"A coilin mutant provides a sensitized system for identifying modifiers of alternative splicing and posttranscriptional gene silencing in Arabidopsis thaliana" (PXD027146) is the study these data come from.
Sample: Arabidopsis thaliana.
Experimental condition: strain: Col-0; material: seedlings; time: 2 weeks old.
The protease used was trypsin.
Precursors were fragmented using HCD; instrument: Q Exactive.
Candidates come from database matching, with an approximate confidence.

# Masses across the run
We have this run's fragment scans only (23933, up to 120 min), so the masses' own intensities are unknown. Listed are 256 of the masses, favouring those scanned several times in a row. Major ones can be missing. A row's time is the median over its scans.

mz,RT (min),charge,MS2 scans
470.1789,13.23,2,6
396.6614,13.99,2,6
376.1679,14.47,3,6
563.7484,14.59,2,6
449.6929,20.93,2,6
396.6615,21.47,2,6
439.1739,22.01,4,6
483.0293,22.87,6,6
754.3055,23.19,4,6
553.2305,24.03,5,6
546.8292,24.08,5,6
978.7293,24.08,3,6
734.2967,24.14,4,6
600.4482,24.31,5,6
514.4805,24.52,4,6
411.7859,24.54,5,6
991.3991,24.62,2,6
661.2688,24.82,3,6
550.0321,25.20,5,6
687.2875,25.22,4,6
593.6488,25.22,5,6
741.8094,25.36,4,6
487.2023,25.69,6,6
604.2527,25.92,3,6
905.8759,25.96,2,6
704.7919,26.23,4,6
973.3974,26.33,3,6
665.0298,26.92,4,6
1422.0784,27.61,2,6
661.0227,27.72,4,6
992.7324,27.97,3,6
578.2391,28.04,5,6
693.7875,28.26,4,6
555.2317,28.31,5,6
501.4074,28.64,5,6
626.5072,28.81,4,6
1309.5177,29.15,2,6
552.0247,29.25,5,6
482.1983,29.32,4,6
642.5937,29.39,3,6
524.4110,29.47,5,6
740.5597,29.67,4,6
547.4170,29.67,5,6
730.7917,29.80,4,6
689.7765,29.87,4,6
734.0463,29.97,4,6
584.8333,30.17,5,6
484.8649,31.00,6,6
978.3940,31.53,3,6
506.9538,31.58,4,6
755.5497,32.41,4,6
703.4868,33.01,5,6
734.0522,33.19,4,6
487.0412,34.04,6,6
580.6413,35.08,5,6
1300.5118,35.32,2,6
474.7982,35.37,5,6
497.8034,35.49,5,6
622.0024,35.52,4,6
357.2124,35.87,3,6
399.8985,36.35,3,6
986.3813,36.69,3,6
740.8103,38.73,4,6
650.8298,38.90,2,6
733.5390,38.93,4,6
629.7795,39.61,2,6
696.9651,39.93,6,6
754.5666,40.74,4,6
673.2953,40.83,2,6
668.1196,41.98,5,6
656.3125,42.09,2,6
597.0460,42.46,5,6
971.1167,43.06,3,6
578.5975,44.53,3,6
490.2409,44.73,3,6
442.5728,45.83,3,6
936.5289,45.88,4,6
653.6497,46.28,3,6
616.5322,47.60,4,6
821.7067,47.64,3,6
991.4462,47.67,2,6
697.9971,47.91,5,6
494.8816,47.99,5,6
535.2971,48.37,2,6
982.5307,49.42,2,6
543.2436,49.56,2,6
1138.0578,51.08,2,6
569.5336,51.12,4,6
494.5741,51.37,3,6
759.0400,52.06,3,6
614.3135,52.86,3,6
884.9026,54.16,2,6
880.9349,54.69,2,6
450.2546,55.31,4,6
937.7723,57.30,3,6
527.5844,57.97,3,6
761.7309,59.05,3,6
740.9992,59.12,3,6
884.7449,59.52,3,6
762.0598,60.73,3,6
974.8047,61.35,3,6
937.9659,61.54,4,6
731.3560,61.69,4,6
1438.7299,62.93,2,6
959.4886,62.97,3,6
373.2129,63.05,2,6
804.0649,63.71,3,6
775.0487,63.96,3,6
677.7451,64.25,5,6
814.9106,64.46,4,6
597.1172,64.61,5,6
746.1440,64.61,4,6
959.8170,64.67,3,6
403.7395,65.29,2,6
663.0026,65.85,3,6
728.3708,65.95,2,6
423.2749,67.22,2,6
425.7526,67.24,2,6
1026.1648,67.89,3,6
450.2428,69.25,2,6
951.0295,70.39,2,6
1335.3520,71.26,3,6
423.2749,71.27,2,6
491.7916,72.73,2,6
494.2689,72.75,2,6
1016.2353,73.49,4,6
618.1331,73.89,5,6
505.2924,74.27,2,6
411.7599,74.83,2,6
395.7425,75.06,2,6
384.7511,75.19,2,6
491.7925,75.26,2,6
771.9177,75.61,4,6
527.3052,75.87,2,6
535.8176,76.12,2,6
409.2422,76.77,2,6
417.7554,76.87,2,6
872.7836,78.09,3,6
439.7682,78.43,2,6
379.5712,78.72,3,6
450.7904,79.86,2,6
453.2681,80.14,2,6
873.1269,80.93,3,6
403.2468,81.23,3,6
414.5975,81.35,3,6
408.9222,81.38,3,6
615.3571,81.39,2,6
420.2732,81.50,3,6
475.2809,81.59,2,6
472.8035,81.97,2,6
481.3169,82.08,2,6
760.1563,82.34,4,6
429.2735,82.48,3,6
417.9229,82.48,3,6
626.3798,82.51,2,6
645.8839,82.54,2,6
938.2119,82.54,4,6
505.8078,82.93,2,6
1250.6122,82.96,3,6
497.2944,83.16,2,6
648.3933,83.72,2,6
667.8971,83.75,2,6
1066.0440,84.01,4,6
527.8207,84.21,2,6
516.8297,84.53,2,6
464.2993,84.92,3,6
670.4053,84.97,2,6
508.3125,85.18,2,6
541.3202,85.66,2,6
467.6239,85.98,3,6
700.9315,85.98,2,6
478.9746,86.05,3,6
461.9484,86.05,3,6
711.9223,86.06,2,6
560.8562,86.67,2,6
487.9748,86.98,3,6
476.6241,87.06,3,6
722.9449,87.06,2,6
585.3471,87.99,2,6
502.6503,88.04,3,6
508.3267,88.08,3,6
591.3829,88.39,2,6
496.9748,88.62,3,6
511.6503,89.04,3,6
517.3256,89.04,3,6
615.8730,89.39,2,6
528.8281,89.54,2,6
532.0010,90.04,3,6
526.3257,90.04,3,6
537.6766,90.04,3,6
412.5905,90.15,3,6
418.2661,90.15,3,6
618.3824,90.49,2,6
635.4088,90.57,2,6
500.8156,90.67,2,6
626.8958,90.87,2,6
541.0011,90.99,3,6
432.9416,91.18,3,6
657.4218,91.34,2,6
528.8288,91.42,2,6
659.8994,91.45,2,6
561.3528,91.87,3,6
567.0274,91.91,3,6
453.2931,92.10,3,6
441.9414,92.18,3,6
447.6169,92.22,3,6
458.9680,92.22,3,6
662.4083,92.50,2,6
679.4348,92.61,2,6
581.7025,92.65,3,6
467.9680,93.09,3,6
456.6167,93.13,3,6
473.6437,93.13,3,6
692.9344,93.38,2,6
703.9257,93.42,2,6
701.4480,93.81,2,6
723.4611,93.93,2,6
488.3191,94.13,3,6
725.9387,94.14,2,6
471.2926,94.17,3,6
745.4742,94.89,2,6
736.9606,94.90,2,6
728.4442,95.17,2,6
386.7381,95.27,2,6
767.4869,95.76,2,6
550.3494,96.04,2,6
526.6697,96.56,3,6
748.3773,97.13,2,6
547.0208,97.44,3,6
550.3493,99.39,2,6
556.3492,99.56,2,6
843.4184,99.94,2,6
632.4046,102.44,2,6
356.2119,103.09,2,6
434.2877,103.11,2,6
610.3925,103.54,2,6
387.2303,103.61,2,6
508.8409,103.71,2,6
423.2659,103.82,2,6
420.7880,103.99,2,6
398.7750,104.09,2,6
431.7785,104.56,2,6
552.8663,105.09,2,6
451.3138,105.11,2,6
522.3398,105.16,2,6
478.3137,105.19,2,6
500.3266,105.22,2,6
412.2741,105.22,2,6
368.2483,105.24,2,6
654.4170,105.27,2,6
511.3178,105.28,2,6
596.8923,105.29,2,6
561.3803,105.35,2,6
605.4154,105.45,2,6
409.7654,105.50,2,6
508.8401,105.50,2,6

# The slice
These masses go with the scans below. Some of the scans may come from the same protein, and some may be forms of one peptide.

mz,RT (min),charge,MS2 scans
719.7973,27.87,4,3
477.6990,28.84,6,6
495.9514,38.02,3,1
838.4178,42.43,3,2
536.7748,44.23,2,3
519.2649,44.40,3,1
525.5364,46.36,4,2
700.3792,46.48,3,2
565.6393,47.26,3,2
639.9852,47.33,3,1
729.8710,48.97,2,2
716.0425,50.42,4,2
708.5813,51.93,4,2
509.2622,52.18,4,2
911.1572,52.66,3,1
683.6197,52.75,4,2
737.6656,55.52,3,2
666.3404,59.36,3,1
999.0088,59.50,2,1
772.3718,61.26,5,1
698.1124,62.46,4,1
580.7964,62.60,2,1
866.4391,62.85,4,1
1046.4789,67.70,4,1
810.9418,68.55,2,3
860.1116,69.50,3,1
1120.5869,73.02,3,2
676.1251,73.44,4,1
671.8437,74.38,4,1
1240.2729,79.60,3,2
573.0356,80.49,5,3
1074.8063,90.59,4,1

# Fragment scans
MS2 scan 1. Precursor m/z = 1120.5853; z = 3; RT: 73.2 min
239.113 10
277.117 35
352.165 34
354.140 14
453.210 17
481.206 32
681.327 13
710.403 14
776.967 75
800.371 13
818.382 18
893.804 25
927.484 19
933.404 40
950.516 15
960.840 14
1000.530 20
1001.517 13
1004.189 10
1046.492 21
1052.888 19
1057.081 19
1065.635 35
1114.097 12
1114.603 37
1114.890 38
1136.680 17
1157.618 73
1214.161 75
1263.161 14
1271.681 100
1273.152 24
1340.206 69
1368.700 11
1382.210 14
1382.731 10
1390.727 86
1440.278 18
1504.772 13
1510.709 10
Peaks accounted for: y10 1065.64 | y11 +A 1136.68 | y14++ +FLR 776.97 | y18++ 1000.53 | y19++ +L 1057.08 | y20++ +N 1114.10 | y21++ +S 1157.62 | y22++ +I 1214.16 | y23++ +D 1271.68 | y24++ +H 1340.21 | y25++ +T 1390.73 | y26++ +V 1440.28 | y27++ +E 1504.77 | b3 +GFF 352.17 | b4 +E 481.21 | b6 +VT 681.33 | b7 +H 818.38 | b8 +D 933.40 | b9 +I 1046.49 | y23-NH3++ 1263.16 | y25-NH3++ 1382.21 | b7-H2O 800.37 | a4 453.21 | p-NH3+++ 1114.89 | int. TH 239.11 | int. FE 277.12 | int. THD 354.14
Top hit: GFFEVTHDISNLTC[Carbamidomethyl]ADFLRAPGVQTPVIVR (probable)
Source protein: Catalase-2 (CAT2, P25819) (or a close relative)

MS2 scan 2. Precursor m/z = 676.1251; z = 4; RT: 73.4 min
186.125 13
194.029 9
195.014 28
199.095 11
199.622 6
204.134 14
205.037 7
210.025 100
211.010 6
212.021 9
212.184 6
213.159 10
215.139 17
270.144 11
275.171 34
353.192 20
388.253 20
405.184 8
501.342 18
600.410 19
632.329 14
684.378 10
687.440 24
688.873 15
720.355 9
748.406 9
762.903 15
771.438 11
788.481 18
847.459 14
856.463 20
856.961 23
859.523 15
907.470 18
Peaks accounted for: y2 +GK 204.13 | y3 +A 275.17 | y4 +I 388.25 | y5 +I 501.34 | y6 +V 600.41 | y7 +S 687.44 | y8 +T 788.48 | y9 +A 859.52 | b16++ 856.46 | y2-H2O 186.13 | b12-H2O++ 632.33 | b13-H2O++ 688.87 | b14-NH3++ 762.90 | b16-H2O++ 847.46 | a2 215.14 | int. VI 213.16 | b16++ iso1 856.96
Top hit: EIGKFQGVVEHGLFLGMATSVIIAGK (probable)
Source protein: Probable ribose-5-phosphate isomerase 3, chloroplastic (RPI3, Q9S726)

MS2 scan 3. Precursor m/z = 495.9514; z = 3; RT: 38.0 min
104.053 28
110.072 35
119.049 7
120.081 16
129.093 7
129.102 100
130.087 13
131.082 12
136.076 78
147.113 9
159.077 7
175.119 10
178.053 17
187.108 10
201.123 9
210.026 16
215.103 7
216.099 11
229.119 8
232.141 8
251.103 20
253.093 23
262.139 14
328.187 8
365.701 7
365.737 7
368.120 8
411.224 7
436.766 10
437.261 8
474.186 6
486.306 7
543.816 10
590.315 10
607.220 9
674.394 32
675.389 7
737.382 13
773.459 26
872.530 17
Peaks accounted for: y1 +R 175.12 | y2 +G 232.14 | y6 674.39 | y7 +V 773.46 | y8 +V 872.53 | y8++ 436.77 | y9++ +V 486.31 | y10++ +D 543.82 | b2 +AS 159.08 | a2 131.08 | int. LDV 328.19
Top hit: ASQLDVVVSNKLGR (secure)
Source protein: Large ribosomal subunit protein eL32y (RPL32B, Q9FHG2)

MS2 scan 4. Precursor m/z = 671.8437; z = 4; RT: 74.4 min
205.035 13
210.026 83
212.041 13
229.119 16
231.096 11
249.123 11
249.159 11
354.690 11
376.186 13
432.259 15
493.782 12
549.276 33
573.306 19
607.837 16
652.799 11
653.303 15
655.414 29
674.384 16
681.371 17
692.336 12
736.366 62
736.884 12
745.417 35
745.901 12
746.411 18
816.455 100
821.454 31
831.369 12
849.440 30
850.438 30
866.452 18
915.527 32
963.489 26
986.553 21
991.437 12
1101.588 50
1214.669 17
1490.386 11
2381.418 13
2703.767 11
Peaks accounted for: y3 +KER 432.26 | y5 +EL 674.38 | y6 +A 745.42 | y7 +A 816.46 | y8 +V 915.53 | y9 +A 986.55 | y9++ 493.78 | y10 +D 1101.59 | y11 +I 1214.67 | y11++ 607.84 | y12++ +F 681.37 | y13++ +E 745.90 | b5 573.31 | b6 +Y 736.37 | b7 +L 849.44 | b8 +N 963.49 | y13-H2O++ 736.88 | b11-H2O++ 652.80 | b11-NH3++ 653.30 | a7 821.45 | int. ID 229.12 | int. TE 231.10 | int. FID 376.19 | b7 iso1 850.44
Top hit: LSRDTYLNTEEFIDAVAAELKER picked at isotope +1 (secure)
Source protein: Cytosolic isocitrate dehydrogenase [NADP] (CICDH, Q9SRZ6)

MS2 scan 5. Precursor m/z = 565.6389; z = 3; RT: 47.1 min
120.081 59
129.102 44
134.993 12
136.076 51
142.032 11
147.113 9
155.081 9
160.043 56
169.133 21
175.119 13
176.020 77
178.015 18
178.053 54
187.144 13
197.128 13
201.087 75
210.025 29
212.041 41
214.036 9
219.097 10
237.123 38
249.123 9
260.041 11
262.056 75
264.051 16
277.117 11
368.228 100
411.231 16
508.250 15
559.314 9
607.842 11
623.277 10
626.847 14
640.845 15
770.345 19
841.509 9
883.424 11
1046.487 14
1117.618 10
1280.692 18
Peaks accounted for: y2 +EA 219.10 | b8 841.51 | b10 +FE 1117.62 | b10++ 559.31 | b11 +Y 1280.69 | b11++ 640.85 | y2-H2O 201.09 | F immonium 120.08 | Y immonium 136.08
Top hit: KLTGKDVVFEYPVEA (probable)
Source protein: Small ribosomal subunit protein eS7x (RPS7C, Q8LD03)

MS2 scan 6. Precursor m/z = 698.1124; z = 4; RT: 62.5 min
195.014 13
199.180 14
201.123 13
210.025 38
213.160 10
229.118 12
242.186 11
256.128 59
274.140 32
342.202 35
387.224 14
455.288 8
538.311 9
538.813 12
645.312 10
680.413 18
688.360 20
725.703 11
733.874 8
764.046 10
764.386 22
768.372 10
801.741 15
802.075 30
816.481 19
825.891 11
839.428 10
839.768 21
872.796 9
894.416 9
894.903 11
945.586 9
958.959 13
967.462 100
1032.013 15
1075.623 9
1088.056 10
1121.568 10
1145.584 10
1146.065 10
Peaks accounted for: y7 816.48 | y9 +MK 1075.62 | y9++ 538.31 | y14++ 825.89 | y16++ +PW 967.46 | y16+++ 645.31 | y18++ +IK 1088.06 | y18+++ 725.70 | y19+++ +D 764.05 | y20+++ +I 801.74 | y21+++ +L 839.43 | b3 +SSV 274.14 | b4 +L 387.22 | y16-NH3++ 958.96 | b3-H2O 256.13 | int. ID-CO 201.12 | int. VL 213.16 | int. ID 229.12 | int. IK 242.19 | int. LID 342.20 | int. LIDI 455.29 | y9++ iso1 538.81 | y19+++ iso1 764.39 | y20+++ iso1 802.08 | y21+++ iso1 839.77
Top hit: SSVLIDIKPWDDETDMKKLEEAVK (probable)
Source protein: Elongation factor 1-delta 1 (At1g30230, P48006)

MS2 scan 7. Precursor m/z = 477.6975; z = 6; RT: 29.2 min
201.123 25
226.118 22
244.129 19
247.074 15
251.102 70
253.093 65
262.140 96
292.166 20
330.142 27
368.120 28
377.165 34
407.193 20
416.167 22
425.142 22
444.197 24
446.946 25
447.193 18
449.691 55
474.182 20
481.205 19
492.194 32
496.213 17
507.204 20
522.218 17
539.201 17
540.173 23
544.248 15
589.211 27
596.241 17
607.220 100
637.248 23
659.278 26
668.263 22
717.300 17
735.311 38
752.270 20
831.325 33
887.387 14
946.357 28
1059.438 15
Peaks accounted for: no ion series assigned
Top hit: unassigned

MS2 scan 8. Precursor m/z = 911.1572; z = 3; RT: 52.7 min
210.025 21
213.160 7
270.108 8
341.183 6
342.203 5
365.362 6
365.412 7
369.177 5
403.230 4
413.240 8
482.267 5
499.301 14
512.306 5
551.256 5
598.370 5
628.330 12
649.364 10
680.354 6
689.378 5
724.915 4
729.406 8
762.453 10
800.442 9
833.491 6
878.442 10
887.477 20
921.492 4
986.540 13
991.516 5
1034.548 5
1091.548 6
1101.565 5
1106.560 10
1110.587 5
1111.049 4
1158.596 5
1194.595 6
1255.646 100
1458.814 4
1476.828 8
Peaks accounted for: y5 499.30 | y6 +V 598.37 | y7 +M 729.41 | y8 +A 800.44 | y9 +S 887.48 | y10 +V 986.54 | y11 +D 1101.57 | y12 +G 1158.60 | y13 +P 1255.65 | y13++ 628.33 | y22++ 1110.59 | b2 +VL 213.16 | b3 +E 342.20 | b4 +A 413.24 | b5 +V 512.31 | b6 +H 649.36 | b7 +I 762.45 | b8 +A 833.49 | b10 +SN 1034.55 | b13++ +KNT 689.38 | b14 +V 1476.83 | y5-NH3 482.27 | b14-H2O 1458.81 | int. PGD 270.11 | int. VPGD 369.18
Top hit: VLEAVHIASNKNTVPGDVSAMVPGGIR (secure)
Source protein: Serine hydroxymethyltransferase 1, mitochondrial (SHM1, Q9SZJ5)

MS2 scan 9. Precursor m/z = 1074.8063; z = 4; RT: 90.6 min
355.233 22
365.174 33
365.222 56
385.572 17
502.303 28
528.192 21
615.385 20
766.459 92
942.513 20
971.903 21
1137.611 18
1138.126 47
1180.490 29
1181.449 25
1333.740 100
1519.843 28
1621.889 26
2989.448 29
Peaks accounted for: y7 766.46 | y12 1333.74 | y13 +W 1519.84 | y20++ 1137.61 | b4 502.30 | b5 +I 615.39 | int. IQI 355.23 | int. PADED 528.19
Top hit: LFIQIIDPADEDKFDFDPLDVTKTWPEDILPLQPVGR (uncertain)
Source protein: Catalase-2 (CAT2, P25819), if the peptide is right

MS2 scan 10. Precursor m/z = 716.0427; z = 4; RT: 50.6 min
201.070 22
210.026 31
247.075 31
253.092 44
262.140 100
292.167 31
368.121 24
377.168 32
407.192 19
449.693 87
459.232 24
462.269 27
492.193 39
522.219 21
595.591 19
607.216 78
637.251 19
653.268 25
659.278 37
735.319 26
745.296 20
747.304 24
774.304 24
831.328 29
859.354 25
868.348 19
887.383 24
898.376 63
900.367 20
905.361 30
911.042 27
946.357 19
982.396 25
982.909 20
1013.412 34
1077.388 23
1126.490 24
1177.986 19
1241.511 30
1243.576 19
Peaks accounted for: no ion series assigned
Top hit: no confident match

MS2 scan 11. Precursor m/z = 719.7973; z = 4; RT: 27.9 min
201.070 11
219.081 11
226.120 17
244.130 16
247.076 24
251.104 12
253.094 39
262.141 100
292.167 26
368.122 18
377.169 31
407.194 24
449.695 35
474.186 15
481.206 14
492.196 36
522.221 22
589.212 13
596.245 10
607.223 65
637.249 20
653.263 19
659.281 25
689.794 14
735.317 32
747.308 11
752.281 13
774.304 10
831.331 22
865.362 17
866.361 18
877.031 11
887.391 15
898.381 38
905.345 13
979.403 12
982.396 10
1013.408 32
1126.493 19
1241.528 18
Peaks accounted for: no ion series assigned
Top hit: no reliable match

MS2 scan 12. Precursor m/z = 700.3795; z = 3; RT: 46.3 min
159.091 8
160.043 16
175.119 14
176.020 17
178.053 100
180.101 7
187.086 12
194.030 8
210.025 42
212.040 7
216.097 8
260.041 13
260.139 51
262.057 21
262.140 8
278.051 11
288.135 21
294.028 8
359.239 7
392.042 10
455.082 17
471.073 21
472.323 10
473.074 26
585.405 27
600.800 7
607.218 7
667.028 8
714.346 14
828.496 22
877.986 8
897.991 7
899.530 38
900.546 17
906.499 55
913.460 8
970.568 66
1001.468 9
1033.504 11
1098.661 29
Peaks accounted for: y1 +R 175.12 | y3 +LA 359.24 | y4 +L 472.32 | y5 +I 585.41 | y7 +QD 828.50 | y8 +A 899.53 | y9 +A 970.57 | y10 +K 1098.66 | y16++ 877.99 | y17++ +G 906.50 | b2 +TW 288.14 | b9 1001.47 | b11++ +KA 600.80 | y17-NH3++ 897.99 | a2 260.14 | W immonium 159.09
Top hit: TWGGKEENVKAAQDILLAR (secure)
Source protein: Fructose-bisphosphate aldolase 1, chloroplastic (FBA1, Q9SJU4)

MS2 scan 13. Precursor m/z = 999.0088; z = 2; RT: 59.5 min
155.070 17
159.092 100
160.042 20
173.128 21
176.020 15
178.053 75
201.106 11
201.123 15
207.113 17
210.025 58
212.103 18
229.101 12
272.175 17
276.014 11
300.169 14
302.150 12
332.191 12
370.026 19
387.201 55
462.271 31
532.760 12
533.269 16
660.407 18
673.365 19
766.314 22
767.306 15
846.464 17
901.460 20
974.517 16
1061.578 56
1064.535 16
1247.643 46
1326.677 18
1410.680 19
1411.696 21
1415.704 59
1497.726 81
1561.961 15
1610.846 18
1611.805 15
Peaks accounted for: y3 +GQK 332.19 | y6 +KSL 660.41 | y8 +AD 846.46 | y9 +Q 974.52 | y10 +S 1061.58 | y11 +W 1247.64 | y12 +Y 1410.68 | y13 +S 1497.73 | y14 +I 1610.85 | b2 +SI 201.12 | b3 +W 387.20 | a2 173.13 | int. IW-CO 272.18 | int. IW 300.17 | W immonium 159.09
Top hit: SIWISYWSQADKSLGQK (secure)
Source protein: Catalase-2 (CAT2, P25819) (or a close relative)

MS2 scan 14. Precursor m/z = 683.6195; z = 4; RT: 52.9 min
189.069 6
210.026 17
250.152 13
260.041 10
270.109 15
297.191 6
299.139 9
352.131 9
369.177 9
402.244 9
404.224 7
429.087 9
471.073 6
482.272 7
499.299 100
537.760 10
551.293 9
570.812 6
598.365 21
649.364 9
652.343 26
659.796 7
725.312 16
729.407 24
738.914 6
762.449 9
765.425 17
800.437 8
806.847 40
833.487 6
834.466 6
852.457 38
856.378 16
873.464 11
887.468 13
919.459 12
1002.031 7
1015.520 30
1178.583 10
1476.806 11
Same neutral mass as scan 8, in a different charge state and at about the same time. Recurring here: scan 8's b7, b8, b14, y5, y6, y7, y8 and y9.
Peaks accounted for: y4 402.24 | y5 +P 499.30 | y5++ 250.15 | y6 +V 598.37 | y7 +M 729.41 | y8 +A 800.44 | y9 +S 887.47 | y11++ +DV 551.29 | b6 649.36 | b7 +I 762.45 | b8 +A 833.49 | b14 1476.81 | b14++ 738.91 | b17++ +PGD 873.46 | b20++ +VSA 1002.03 | y5-NH3 482.27 | int. PGD 270.11 | int. VPGD 369.18
Top hit: VLEAVHIASNKNTVPGDVSAMVPGGIR (probable)
Source protein: Serine hydroxymethyltransferase 1, mitochondrial (SHM1, Q9SZJ5)

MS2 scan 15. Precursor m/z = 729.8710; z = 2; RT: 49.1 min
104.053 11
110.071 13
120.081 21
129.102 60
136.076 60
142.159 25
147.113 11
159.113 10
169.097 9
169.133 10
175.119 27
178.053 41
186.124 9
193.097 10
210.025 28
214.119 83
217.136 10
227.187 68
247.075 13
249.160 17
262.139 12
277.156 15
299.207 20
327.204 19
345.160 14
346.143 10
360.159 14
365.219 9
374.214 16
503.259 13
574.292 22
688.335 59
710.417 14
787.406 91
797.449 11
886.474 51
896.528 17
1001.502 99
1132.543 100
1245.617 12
Peaks accounted for: y1 +R 175.12 | y3 +QA 374.21 | y4 +E 503.26 | y5 +A 574.29 | y6 +N 688.34 | y7 +V 787.41 | y8 +V 886.47 | y9 +D 1001.50 | y10 +M 1132.54 | y11 +I 1245.62 | b3 +GGV 214.12 | b4 +I 327.20 | a3 186.12 | a4 299.21 | int. MD 247.08 | int. MDV 346.14 | int. IMD 360.16 | M immonium 104.05
Top hit: GGVIMDVVNAEQAR (secure)
Source protein: Pyridoxal 5'-phosphate synthase subunit PDX1.1 (PDX11, O80448) (or a close relative)

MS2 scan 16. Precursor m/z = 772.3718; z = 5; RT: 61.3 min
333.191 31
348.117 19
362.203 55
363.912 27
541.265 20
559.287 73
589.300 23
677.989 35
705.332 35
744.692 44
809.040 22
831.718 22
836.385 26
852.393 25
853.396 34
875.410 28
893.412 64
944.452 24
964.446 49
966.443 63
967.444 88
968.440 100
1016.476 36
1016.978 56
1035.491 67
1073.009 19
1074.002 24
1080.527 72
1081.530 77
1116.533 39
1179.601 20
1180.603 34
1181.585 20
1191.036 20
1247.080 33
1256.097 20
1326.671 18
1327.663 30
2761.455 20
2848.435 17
Peaks accounted for: y2 +WK 333.19 | y4 +PE 559.29 | y6 +NY 836.39 | y7 +G 893.41 | y8 +A 964.45 | y9 +A 1035.49 | b18++ 944.45 | b21++ +TQD 1116.53 | b21+++ 744.69 | y5-NH3 705.33 | y7-H2O 875.41
Top hit: SLLEEDAIRVGGTNHSHATQDLYDSIAAGNYPEWK (uncertain)
Source protein: Catalase-2 (CAT2, P25819), if the peptide is right

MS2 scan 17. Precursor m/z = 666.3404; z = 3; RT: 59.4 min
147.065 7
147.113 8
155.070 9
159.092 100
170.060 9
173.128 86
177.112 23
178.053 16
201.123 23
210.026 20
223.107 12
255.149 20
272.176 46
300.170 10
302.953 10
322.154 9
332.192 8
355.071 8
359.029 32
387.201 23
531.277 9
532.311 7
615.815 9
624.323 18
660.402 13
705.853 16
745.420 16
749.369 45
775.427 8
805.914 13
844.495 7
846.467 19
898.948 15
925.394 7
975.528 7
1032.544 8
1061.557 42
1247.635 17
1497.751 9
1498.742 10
The same neutral mass as scan 13, in a different charge state and at about the same time. Shared peaks include scan 13's b2, b3, y3, y6, y8, y10 and y11.
Peaks accounted for: y1 +K 147.11 | y3 +GQ 332.19 | y5 +SL 532.31 | y6 +K 660.40 | y7 +D 775.43 | y8 +A 846.47 | y10 +SQ 1061.56 | y10++ 531.28 | y11 +W 1247.64 | y11++ 624.32 | y12++ +Y 705.85 | y13++ +S 749.37 | y14++ +I 805.91 | y15++ +W 898.95 | b2 +SI 201.12 | b3 +W 387.20 | y11-NH3++ 615.82 | a2 173.13 | int. IW-CO 272.18 | int. IW 300.17 | W immonium 159.09
Top hit: SIWISYWSQADKSLGQK (secure)
Source protein: Catalase-2 (CAT2, P25819) (or a close relative)

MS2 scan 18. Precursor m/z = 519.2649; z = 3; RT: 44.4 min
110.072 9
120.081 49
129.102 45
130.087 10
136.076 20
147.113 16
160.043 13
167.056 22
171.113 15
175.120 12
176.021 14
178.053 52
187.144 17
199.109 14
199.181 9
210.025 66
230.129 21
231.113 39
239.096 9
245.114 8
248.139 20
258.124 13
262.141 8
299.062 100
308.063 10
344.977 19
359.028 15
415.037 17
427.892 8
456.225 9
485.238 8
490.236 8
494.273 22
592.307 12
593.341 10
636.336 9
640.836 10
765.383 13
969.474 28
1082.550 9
Peaks accounted for: y1 +K 147.11 | y5 636.34 | y6 +E 765.38 | y8 +GF 969.47 | y8++ 485.24 | y9 +I 1082.55 | y10++ +T 592.31 | y11++ +P 640.84 | y1-H2O 129.10 | y1-NH3 130.09 | y4-H2O 490.24 | b2-H2O 258.12 | b4-H2O 456.23 | a2 248.14 | F immonium 120.08
Top hit: QFPTIGFEKETMK (secure)
Source protein: Serine hydroxymethyltransferase 1, mitochondrial (SHM1, Q9SZJ5)

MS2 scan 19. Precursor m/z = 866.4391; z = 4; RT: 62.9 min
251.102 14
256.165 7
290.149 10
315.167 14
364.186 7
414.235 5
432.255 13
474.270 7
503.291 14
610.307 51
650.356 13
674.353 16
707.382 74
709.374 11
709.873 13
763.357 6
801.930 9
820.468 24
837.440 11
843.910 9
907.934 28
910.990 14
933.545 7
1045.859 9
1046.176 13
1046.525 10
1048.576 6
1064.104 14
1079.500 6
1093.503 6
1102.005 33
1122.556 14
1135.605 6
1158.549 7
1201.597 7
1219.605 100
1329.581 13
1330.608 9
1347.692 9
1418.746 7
Peaks accounted for: y6 709.37 | y10 1122.56 | y11 +P 1219.61 | y11++ 610.31 | y12 +K 1347.69 | y12++ 674.35 | y13 +A 1418.75 | y13++ 709.87 | y15++ +AL 801.93 | y16++ +A 837.44 | y17++ +F 910.99 | b2 +SY 251.10 | b3 +I 364.19 | b12 1329.58 | y11-H2O 1201.60 | b14-H2O++ 763.36 | int. AAL 256.17 | int. FAA 290.15
Top hit: SYITGYQASKDDITVFAALAKPPTSQYVNASR (probable)
Source protein: Elongation factor 1-delta 1 (At1g30230, P48006)

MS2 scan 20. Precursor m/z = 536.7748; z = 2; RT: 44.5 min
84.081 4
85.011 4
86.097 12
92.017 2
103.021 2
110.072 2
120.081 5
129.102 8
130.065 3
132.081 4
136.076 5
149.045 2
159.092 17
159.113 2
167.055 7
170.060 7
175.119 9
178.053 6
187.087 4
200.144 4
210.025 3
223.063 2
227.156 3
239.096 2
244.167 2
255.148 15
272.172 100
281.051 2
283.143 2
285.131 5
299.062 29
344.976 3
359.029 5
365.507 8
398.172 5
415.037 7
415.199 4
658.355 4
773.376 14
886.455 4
Peaks accounted for: y1 +R 175.12 | y2 +P 272.17 | y6 658.36 | y7 +D 773.38 | y8 +I 886.46 | b3 +WID 415.20 | y2-NH3 255.15 | L/I immonium 86.10 | W immonium 159.09
Top hit: WIDALSDPR (secure)
Source protein: Catalase-2 (CAT2, P25819)

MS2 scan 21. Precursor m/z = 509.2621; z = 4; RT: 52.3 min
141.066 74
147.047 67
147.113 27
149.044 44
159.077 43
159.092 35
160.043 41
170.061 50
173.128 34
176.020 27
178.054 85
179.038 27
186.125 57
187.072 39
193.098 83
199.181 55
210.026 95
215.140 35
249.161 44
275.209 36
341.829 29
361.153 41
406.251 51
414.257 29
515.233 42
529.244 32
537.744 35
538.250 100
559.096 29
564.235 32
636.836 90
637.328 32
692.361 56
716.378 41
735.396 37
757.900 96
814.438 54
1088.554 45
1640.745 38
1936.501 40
Peaks accounted for: y1 +K 147.11 | y2 +K 275.21 | y3 +M 406.25 | y5 +FY 716.38 | y10++ 636.84 | y12++ +LE 757.90 | y13++ +I 814.44 | b2 +AD 187.07 | y11-H2O++ 692.36 | a2 159.08
Top hit: ADGYILEGKELEFYMKK (secure)
Source protein: Small ribosomal subunit protein eS8z (RPS8A, Q93VG5) (or a close relative)

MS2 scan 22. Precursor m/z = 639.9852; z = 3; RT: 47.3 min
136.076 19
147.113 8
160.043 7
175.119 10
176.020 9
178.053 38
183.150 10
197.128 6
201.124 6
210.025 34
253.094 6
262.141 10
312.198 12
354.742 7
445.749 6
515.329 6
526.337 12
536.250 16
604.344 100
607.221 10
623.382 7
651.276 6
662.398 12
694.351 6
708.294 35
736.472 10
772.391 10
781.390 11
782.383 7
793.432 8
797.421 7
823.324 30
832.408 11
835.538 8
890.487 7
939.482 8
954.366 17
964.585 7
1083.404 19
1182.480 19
Peaks accounted for: y1 +R 175.12 | y4 +EMT 536.25 | y5 +D 651.28 | y6 +G 708.29 | y7 +D 823.32 | y8 +M 954.37 | y9 +E 1083.40 | y10 +V 1182.48 | b5 526.34 | b6 +P 623.38 | b6++ 312.20 | b7 +I 736.47 | b8 +V 835.54 | b9 +E 964.59
Top hit: IKVANPIVEMDGDEMTR (secure)
Source protein: Cytosolic isocitrate dehydrogenase [NADP] (CICDH, Q9SRZ6)

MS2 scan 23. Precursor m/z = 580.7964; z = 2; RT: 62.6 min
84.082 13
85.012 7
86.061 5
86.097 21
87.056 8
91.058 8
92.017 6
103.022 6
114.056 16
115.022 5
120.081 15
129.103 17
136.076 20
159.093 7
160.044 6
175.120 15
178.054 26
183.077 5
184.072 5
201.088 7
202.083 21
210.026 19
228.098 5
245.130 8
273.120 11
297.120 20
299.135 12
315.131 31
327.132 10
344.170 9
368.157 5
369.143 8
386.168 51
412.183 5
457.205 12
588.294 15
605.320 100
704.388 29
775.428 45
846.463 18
Peaks accounted for: y1 +R 175.12 | y4 +PFW 605.32 | y5 +V 704.39 | y6 +A 775.43 | y7 +A 846.46 | b1 +[Acetyl]-A 114.06 | b2 +S 201.09 | b3 +N 315.13 | b4 +A 386.17 | b5 +A 457.21 | y2-NH3 344.17 | y4-NH3 588.29 | b2-H2O 183.08 | b3-H2O 297.12 | b4-H2O 368.16 | b4-NH3 369.14 | a1 86.06 | int. SN-H2O 184.07 | int. SN 202.08 | int. PF 245.13 | int. SNA 273.12 | N immonium 87.06 | F immonium 120.08 | W immonium 159.09
Top hit: [Acetyl]-ASNAAVPFWR (secure)
Source protein: ATP synthase subunit epsilon, mitochondrial (At1g51650, Q96253)

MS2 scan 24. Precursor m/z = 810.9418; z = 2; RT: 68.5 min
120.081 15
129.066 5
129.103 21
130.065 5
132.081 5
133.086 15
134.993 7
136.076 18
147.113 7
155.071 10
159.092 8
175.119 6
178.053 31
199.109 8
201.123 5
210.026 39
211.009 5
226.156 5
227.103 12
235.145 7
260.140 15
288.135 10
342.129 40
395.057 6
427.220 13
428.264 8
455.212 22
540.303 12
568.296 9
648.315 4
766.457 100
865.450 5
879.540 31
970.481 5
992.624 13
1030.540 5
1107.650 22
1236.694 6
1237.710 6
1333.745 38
Peaks accounted for: y1 +R 175.12 | y4 +PVG 428.26 | y7 +PLQ 766.46 | y8 +L 879.54 | y9 +I 992.62 | y10 +D 1107.65 | y11 +E 1236.69 | y12 +P 1333.75 | b2 +TW 288.14 | a2 260.14 | int. PE-CO 199.11 | int. PE 227.10 | int. PED 342.13 | int. PEDI 455.21 | int. PEDIL 568.30 | W immonium 159.09
Top hit: TWPEDILPLQPVGR (secure)
Source protein: Catalase-2 (CAT2, P25819)

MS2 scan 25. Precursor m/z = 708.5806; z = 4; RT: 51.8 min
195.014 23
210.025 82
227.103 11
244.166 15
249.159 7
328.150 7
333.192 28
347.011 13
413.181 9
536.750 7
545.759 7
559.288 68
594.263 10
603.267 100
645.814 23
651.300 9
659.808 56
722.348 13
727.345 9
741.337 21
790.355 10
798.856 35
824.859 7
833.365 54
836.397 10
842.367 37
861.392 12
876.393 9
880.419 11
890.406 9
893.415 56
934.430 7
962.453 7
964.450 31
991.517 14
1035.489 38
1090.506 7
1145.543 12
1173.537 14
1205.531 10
Peaks accounted for: y2 +WK 333.19 | y4 +PE 559.29 | y5 +Y 722.35 | y6 +N 836.40 | y7 +G 893.42 | y8 +A 964.45 | y9 +A 1035.49 | b8 790.36 | b9 +A 861.39 | b10 +T 962.45 | b11 +Q 1090.51 | b11++ 545.76 | b12 +D 1205.53 | b12++ 603.27 | b13++ +L 659.81 | b14++ +Y 741.34 | b15++ +D 798.86 | b16++ +S 842.37 | b18++ +IA 934.43 | y7-NH3 876.39 | b11-H2O++ 536.75 | b12-H2O++ 594.26 | b13-NH3++ 651.30 | b16-H2O++ 833.37 | b17-NH3++ 890.41 | int. PE 227.10 | int. PEW 413.18
Top hit: VGGTNHSHATQDLYDSIAAGNYPEWK (secure)
Source protein: Catalase-2 (CAT2, P25819)

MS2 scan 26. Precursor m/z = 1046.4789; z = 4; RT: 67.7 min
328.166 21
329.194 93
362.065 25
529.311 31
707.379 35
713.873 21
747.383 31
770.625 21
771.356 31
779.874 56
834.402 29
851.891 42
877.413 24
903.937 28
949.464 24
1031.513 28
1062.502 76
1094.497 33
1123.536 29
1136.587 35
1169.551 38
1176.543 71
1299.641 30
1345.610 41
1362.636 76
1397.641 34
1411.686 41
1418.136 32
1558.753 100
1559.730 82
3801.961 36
Peaks accounted for: y3 +GPR 329.19 | y5 +TV 529.31 | y7 +SM 747.38 | y10 +NNS 1062.50 | y11 +N 1176.54 | y12 +W 1362.64 | y14 +PV 1558.75 | y14++ 779.87 | y32+++ 1169.55 | b14++ 851.89 | y12-NH3 1345.61 | y14-NH3++ 771.36
Top hit: [Acetyl]-MDPYKYRPASSYNSPFFTTNSGAPVWNNNSSMTVGPR (probable)
Source protein: Catalase-2 (CAT2, P25819)

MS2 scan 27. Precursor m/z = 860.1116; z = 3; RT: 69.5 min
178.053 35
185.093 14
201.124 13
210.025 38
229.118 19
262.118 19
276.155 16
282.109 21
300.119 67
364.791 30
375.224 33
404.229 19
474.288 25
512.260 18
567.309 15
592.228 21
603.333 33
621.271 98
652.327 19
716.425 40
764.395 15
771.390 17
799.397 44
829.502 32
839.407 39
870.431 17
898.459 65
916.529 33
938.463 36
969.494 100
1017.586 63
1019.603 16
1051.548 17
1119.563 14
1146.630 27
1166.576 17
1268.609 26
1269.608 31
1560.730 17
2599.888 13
Peaks accounted for: y3 +WAK 404.23 | y8 839.41 | y9 +V 938.46 | y10 +I 1051.55 | y11 +D 1166.58 | b15++ 764.40 | y2-NH3 201.12
Top hit: ATTDLLHAGFTGVKDIVGGYSAWAK (uncertain)
Source protein: Thiosulfate sulfurtransferase 16, chloroplastic (STR16, Q39129), if the peptide is right

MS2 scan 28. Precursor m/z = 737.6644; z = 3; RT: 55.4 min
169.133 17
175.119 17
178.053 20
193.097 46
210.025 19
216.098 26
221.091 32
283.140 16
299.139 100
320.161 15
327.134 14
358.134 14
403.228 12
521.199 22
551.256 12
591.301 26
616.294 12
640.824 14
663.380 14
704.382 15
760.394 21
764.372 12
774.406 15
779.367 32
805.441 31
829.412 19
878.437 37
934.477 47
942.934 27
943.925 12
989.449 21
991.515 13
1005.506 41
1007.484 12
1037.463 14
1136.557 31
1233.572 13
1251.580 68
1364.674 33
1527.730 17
Peaks accounted for: y1 +R 175.12 | y4 +C[Carbamidomethyl]QK 591.30 | y5 +L 704.38 | y6 +T 805.44 | y6++ 403.23 | y7 +E 934.48 | y8 +A 1005.51 | y9 +M 1136.56 | y10 +D 1251.58 | y11 +I 1364.67 | y12 +Y 1527.73 | y12++ 764.37 | y16++ 942.93 | b2 +YY 327.13 | y10-H2O 1233.57 | a2 299.14 | int. YG-CO 193.10 | int. YG 221.09 | int. GGNE 358.13
Top hit: YYGGNEYIDMAETLC[Carbamidomethyl]QKR (secure)
Source protein: Serine hydroxymethyltransferase 1, mitochondrial (SHM1, Q9SZJ5) (or a close relative)
Probably co-isolated: LGEHNIDVLEGNEQFINAAK/3 at m/z 737.71, with b5 551.26 | y6 663.38 | b7 779.37 | b8 878.44 | b9 991.52

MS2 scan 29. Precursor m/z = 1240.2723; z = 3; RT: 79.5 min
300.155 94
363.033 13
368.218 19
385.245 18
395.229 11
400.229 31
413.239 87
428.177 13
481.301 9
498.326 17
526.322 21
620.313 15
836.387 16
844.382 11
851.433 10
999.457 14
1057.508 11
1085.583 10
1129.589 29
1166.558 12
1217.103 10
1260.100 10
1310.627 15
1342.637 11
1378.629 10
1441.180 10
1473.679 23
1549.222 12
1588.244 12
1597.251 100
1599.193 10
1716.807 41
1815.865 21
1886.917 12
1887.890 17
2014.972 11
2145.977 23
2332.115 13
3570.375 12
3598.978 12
Peaks accounted for: y4 400.23 | y6 +GY 620.31 | y8 +SE 836.39 | y9 +Y 999.46 | y12 +TNK 1342.64 | y13 +M 1473.68 | y16 +GSV 1716.81 | y17 +V 1815.87 | y18 +A 1886.92 | y19 +Q 2014.97 | y20 +M 2145.98 | y22 +SV 2332.12 | y22++ 1166.56 | y30++ 1597.25 | b3 +GLE 300.16 | b4 +L 413.24 | b5 +I 526.32 | y30-H2O++ 1588.24 | b4-H2O 395.23 | a4 385.25 | a5 498.33 | int. PSEN 428.18
Top hit: GLELIPSENFTSVSVMQAVGSVMTNKYSEGYPGAR (probable)
Source protein: Serine hydroxymethyltransferase 1, mitochondrial (SHM1, Q9SZJ5)

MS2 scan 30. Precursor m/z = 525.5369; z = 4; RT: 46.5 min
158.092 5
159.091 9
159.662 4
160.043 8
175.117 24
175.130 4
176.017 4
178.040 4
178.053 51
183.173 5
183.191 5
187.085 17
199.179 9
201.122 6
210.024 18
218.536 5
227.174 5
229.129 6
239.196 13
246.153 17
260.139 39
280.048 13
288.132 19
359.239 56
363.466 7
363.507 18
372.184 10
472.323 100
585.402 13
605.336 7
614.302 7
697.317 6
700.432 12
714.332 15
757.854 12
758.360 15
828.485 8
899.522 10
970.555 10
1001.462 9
Same neutral mass as scan 12, at another charge and at about the same time. The peaks in common include scan 12's b9, y1, y3, y4, y5, y7, y8 and y9.
Peaks accounted for: y1 +R 175.12 | y2 +A 246.15 | y3 +L 359.24 | y4 +L 472.32 | y5 +I 585.40 | y6 +D 700.43 | y7 +Q 828.49 | y8 +A 899.52 | y9 +A 970.56 | b2 +TW 288.13 | b9 1001.46 | b14++ 757.85 | y1-NH3 158.09 | y2-NH3 229.13 | a2 260.14 | int. IL-CO 199.18 | int. IL 227.17 | int. GGKE 372.18 | W immonium 159.09 | b14++ iso1 758.36
Top hit: TWGGKEENVKAAQDILLAR (secure)
Source protein: Fructose-bisphosphate aldolase 1, chloroplastic (FBA1, Q9SJU4)

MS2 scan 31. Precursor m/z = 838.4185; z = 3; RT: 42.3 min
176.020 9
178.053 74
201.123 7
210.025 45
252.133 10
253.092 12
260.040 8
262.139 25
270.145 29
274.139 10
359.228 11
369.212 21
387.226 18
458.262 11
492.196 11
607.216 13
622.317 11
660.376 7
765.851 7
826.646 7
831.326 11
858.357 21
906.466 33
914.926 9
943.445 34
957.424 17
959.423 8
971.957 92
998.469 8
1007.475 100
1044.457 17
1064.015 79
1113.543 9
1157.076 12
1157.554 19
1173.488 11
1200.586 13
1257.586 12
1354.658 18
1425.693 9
Peaks accounted for: y6 622.32 | y10 906.47 | y14 1354.66 | y15 +A 1425.69 | y18++ +SC[Carbamidomethyl]R 914.93 | y19++ +G 943.45 | y20++ +G 971.96 | y21++ +A 1007.48 | y22++ +L 1064.02 | y23++ +V 1113.54 | y24++ +S 1157.08 | y25++ +S 1200.59 | b2 +IS 201.12 | b4 +SV 387.23 | y21-H2O++ 998.47 | b3-H2O 270.15 | b4-H2O 369.21 | a4 359.23 | int. SSV 274.14
Top hit: ISSVLAGGSC[Carbamidomethyl]RAPSTYGGGLSVSSSR (secure)
Source protein: Keratin, type I cytoskeletal 14 (KRT14, P02533, Homo sapiens) (or a close relative), a common contaminant

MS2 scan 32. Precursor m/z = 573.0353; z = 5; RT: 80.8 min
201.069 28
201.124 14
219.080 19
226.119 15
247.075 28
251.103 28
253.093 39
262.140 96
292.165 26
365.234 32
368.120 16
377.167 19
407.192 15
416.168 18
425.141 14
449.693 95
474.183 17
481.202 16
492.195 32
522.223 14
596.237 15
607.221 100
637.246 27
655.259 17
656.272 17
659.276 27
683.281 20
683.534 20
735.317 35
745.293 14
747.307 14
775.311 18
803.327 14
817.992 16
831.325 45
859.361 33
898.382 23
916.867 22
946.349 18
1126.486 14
Peaks accounted for: no ion series assigned
Top hit: no confident match

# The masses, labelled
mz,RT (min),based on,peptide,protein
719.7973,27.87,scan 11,unlabelled,-
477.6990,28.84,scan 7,unlabelled,-
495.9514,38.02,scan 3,ASQLDVVVSNKLGR,RPL32B
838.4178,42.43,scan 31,ISSVLAGGSC[Carbamidomethyl]RAPSTYGGGLSVSSSR,"KRT14 of Homo sapiens (or a close relative), a contaminant"
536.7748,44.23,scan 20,WIDALSDPR,CAT2
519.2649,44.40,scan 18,QFPTIGFEKETMK,SHM1
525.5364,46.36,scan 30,TWGGKEENVKAAQDILLAR,FBA1
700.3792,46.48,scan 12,TWGGKEENVKAAQDILLAR,FBA1
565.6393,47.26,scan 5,KLTGKDVVFEYPVEA,RPS7C
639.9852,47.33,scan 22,IKVANPIVEMDGDEMTR,CICDH
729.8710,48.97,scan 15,GGVIMDVVNAEQAR,PDX11 (or a close relative)
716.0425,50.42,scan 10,unlabelled,-
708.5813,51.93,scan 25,VGGTNHSHATQDLYDSIAAGNYPEWK,CAT2
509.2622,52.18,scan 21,ADGYILEGKELEFYMKK,RPS8A (or a close relative)
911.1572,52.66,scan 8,VLEAVHIASNKNTVPGDVSAMVPGGIR,SHM1
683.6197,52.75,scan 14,VLEAVHIASNKNTVPGDVSAMVPGGIR,SHM1
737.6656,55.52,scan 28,YYGGNEYIDMAETLC[Carbamidomethyl]QKR,SHM1 (or a close relative)
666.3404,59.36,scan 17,SIWISYWSQADKSLGQK,CAT2 (or a close relative)
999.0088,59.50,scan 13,SIWISYWSQADKSLGQK,CAT2 (or a close relative)
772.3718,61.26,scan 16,SLLEEDAIRVGGTNHSHATQDLYDSIAAGNYPEWK (uncertain),"CAT2, if the peptide is right"
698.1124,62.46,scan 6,SSVLIDIKPWDDETDMKKLEEAVK,At1g30230
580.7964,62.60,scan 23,[Acetyl]-ASNAAVPFWR,At1g51650
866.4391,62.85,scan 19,SYITGYQASKDDITVFAALAKPPTSQYVNASR,At1g30230
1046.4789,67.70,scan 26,[Acetyl]-MDPYKYRPASSYNSPFFTTNSGAPVWNNNSSMTVGPR,CAT2
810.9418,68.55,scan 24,TWPEDILPLQPVGR,CAT2
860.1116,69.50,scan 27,ATTDLLHAGFTGVKDIVGGYSAWAK (uncertain),"STR16, if the peptide is right"
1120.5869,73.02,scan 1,GFFEVTHDISNLTC[Carbamidomethyl]ADFLRAPGVQTPVIVR,CAT2 (or a close relative)
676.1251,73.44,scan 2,EIGKFQGVVEHGLFLGMATSVIIAGK,RPI3
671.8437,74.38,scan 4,LSRDTYLNTEEFIDAVAAELKER picked at isotope +1,CICDH
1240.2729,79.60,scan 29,GLELIPSENFTSVSVMQAVGSVMTNKYSEGYPGAR,SHM1
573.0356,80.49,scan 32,unlabelled,-
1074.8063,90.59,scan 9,LFIQIIDPADEDKFDFDPLDVTKTWPEDILPLQPVGR (uncertain),"CAT2, if the peptide is right"

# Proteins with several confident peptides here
- Scans 1, 13, 17, 20, 24, 25 and 26: 6 peptides of Catalase-2 (CAT2, P25819). These scans cover residues 1-37, 73-102, 243-268, 292-305, 450-458 and 465-481 of its 492 residues. 2 of the peptides could also come from a close relative. Scans 9 and 16 may belong here too.
- Scans 4 and 22: 2 peptides of Cytosolic isocitrate dehydrogenase [NADP] (CICDH, Q9SRZ6). These scans cover residues 6-22 and 385-407 of its 410 residues.
- Scans 6 and 19: 2 peptides of Elongation factor 1-delta 1 (At1g30230, P48006). These scans cover residues 24-55 and 143-166 of its 231 residues.
- Scans 8, 14, 18, 28 and 29: 4 peptides of Serine hydroxymethyltransferase 1, mitochondrial (SHM1, Q9SZJ5). These scans cover residues 76-128, 404-430 and 502-514 of its 517 residues. 1 of the peptides could also come from a close relative.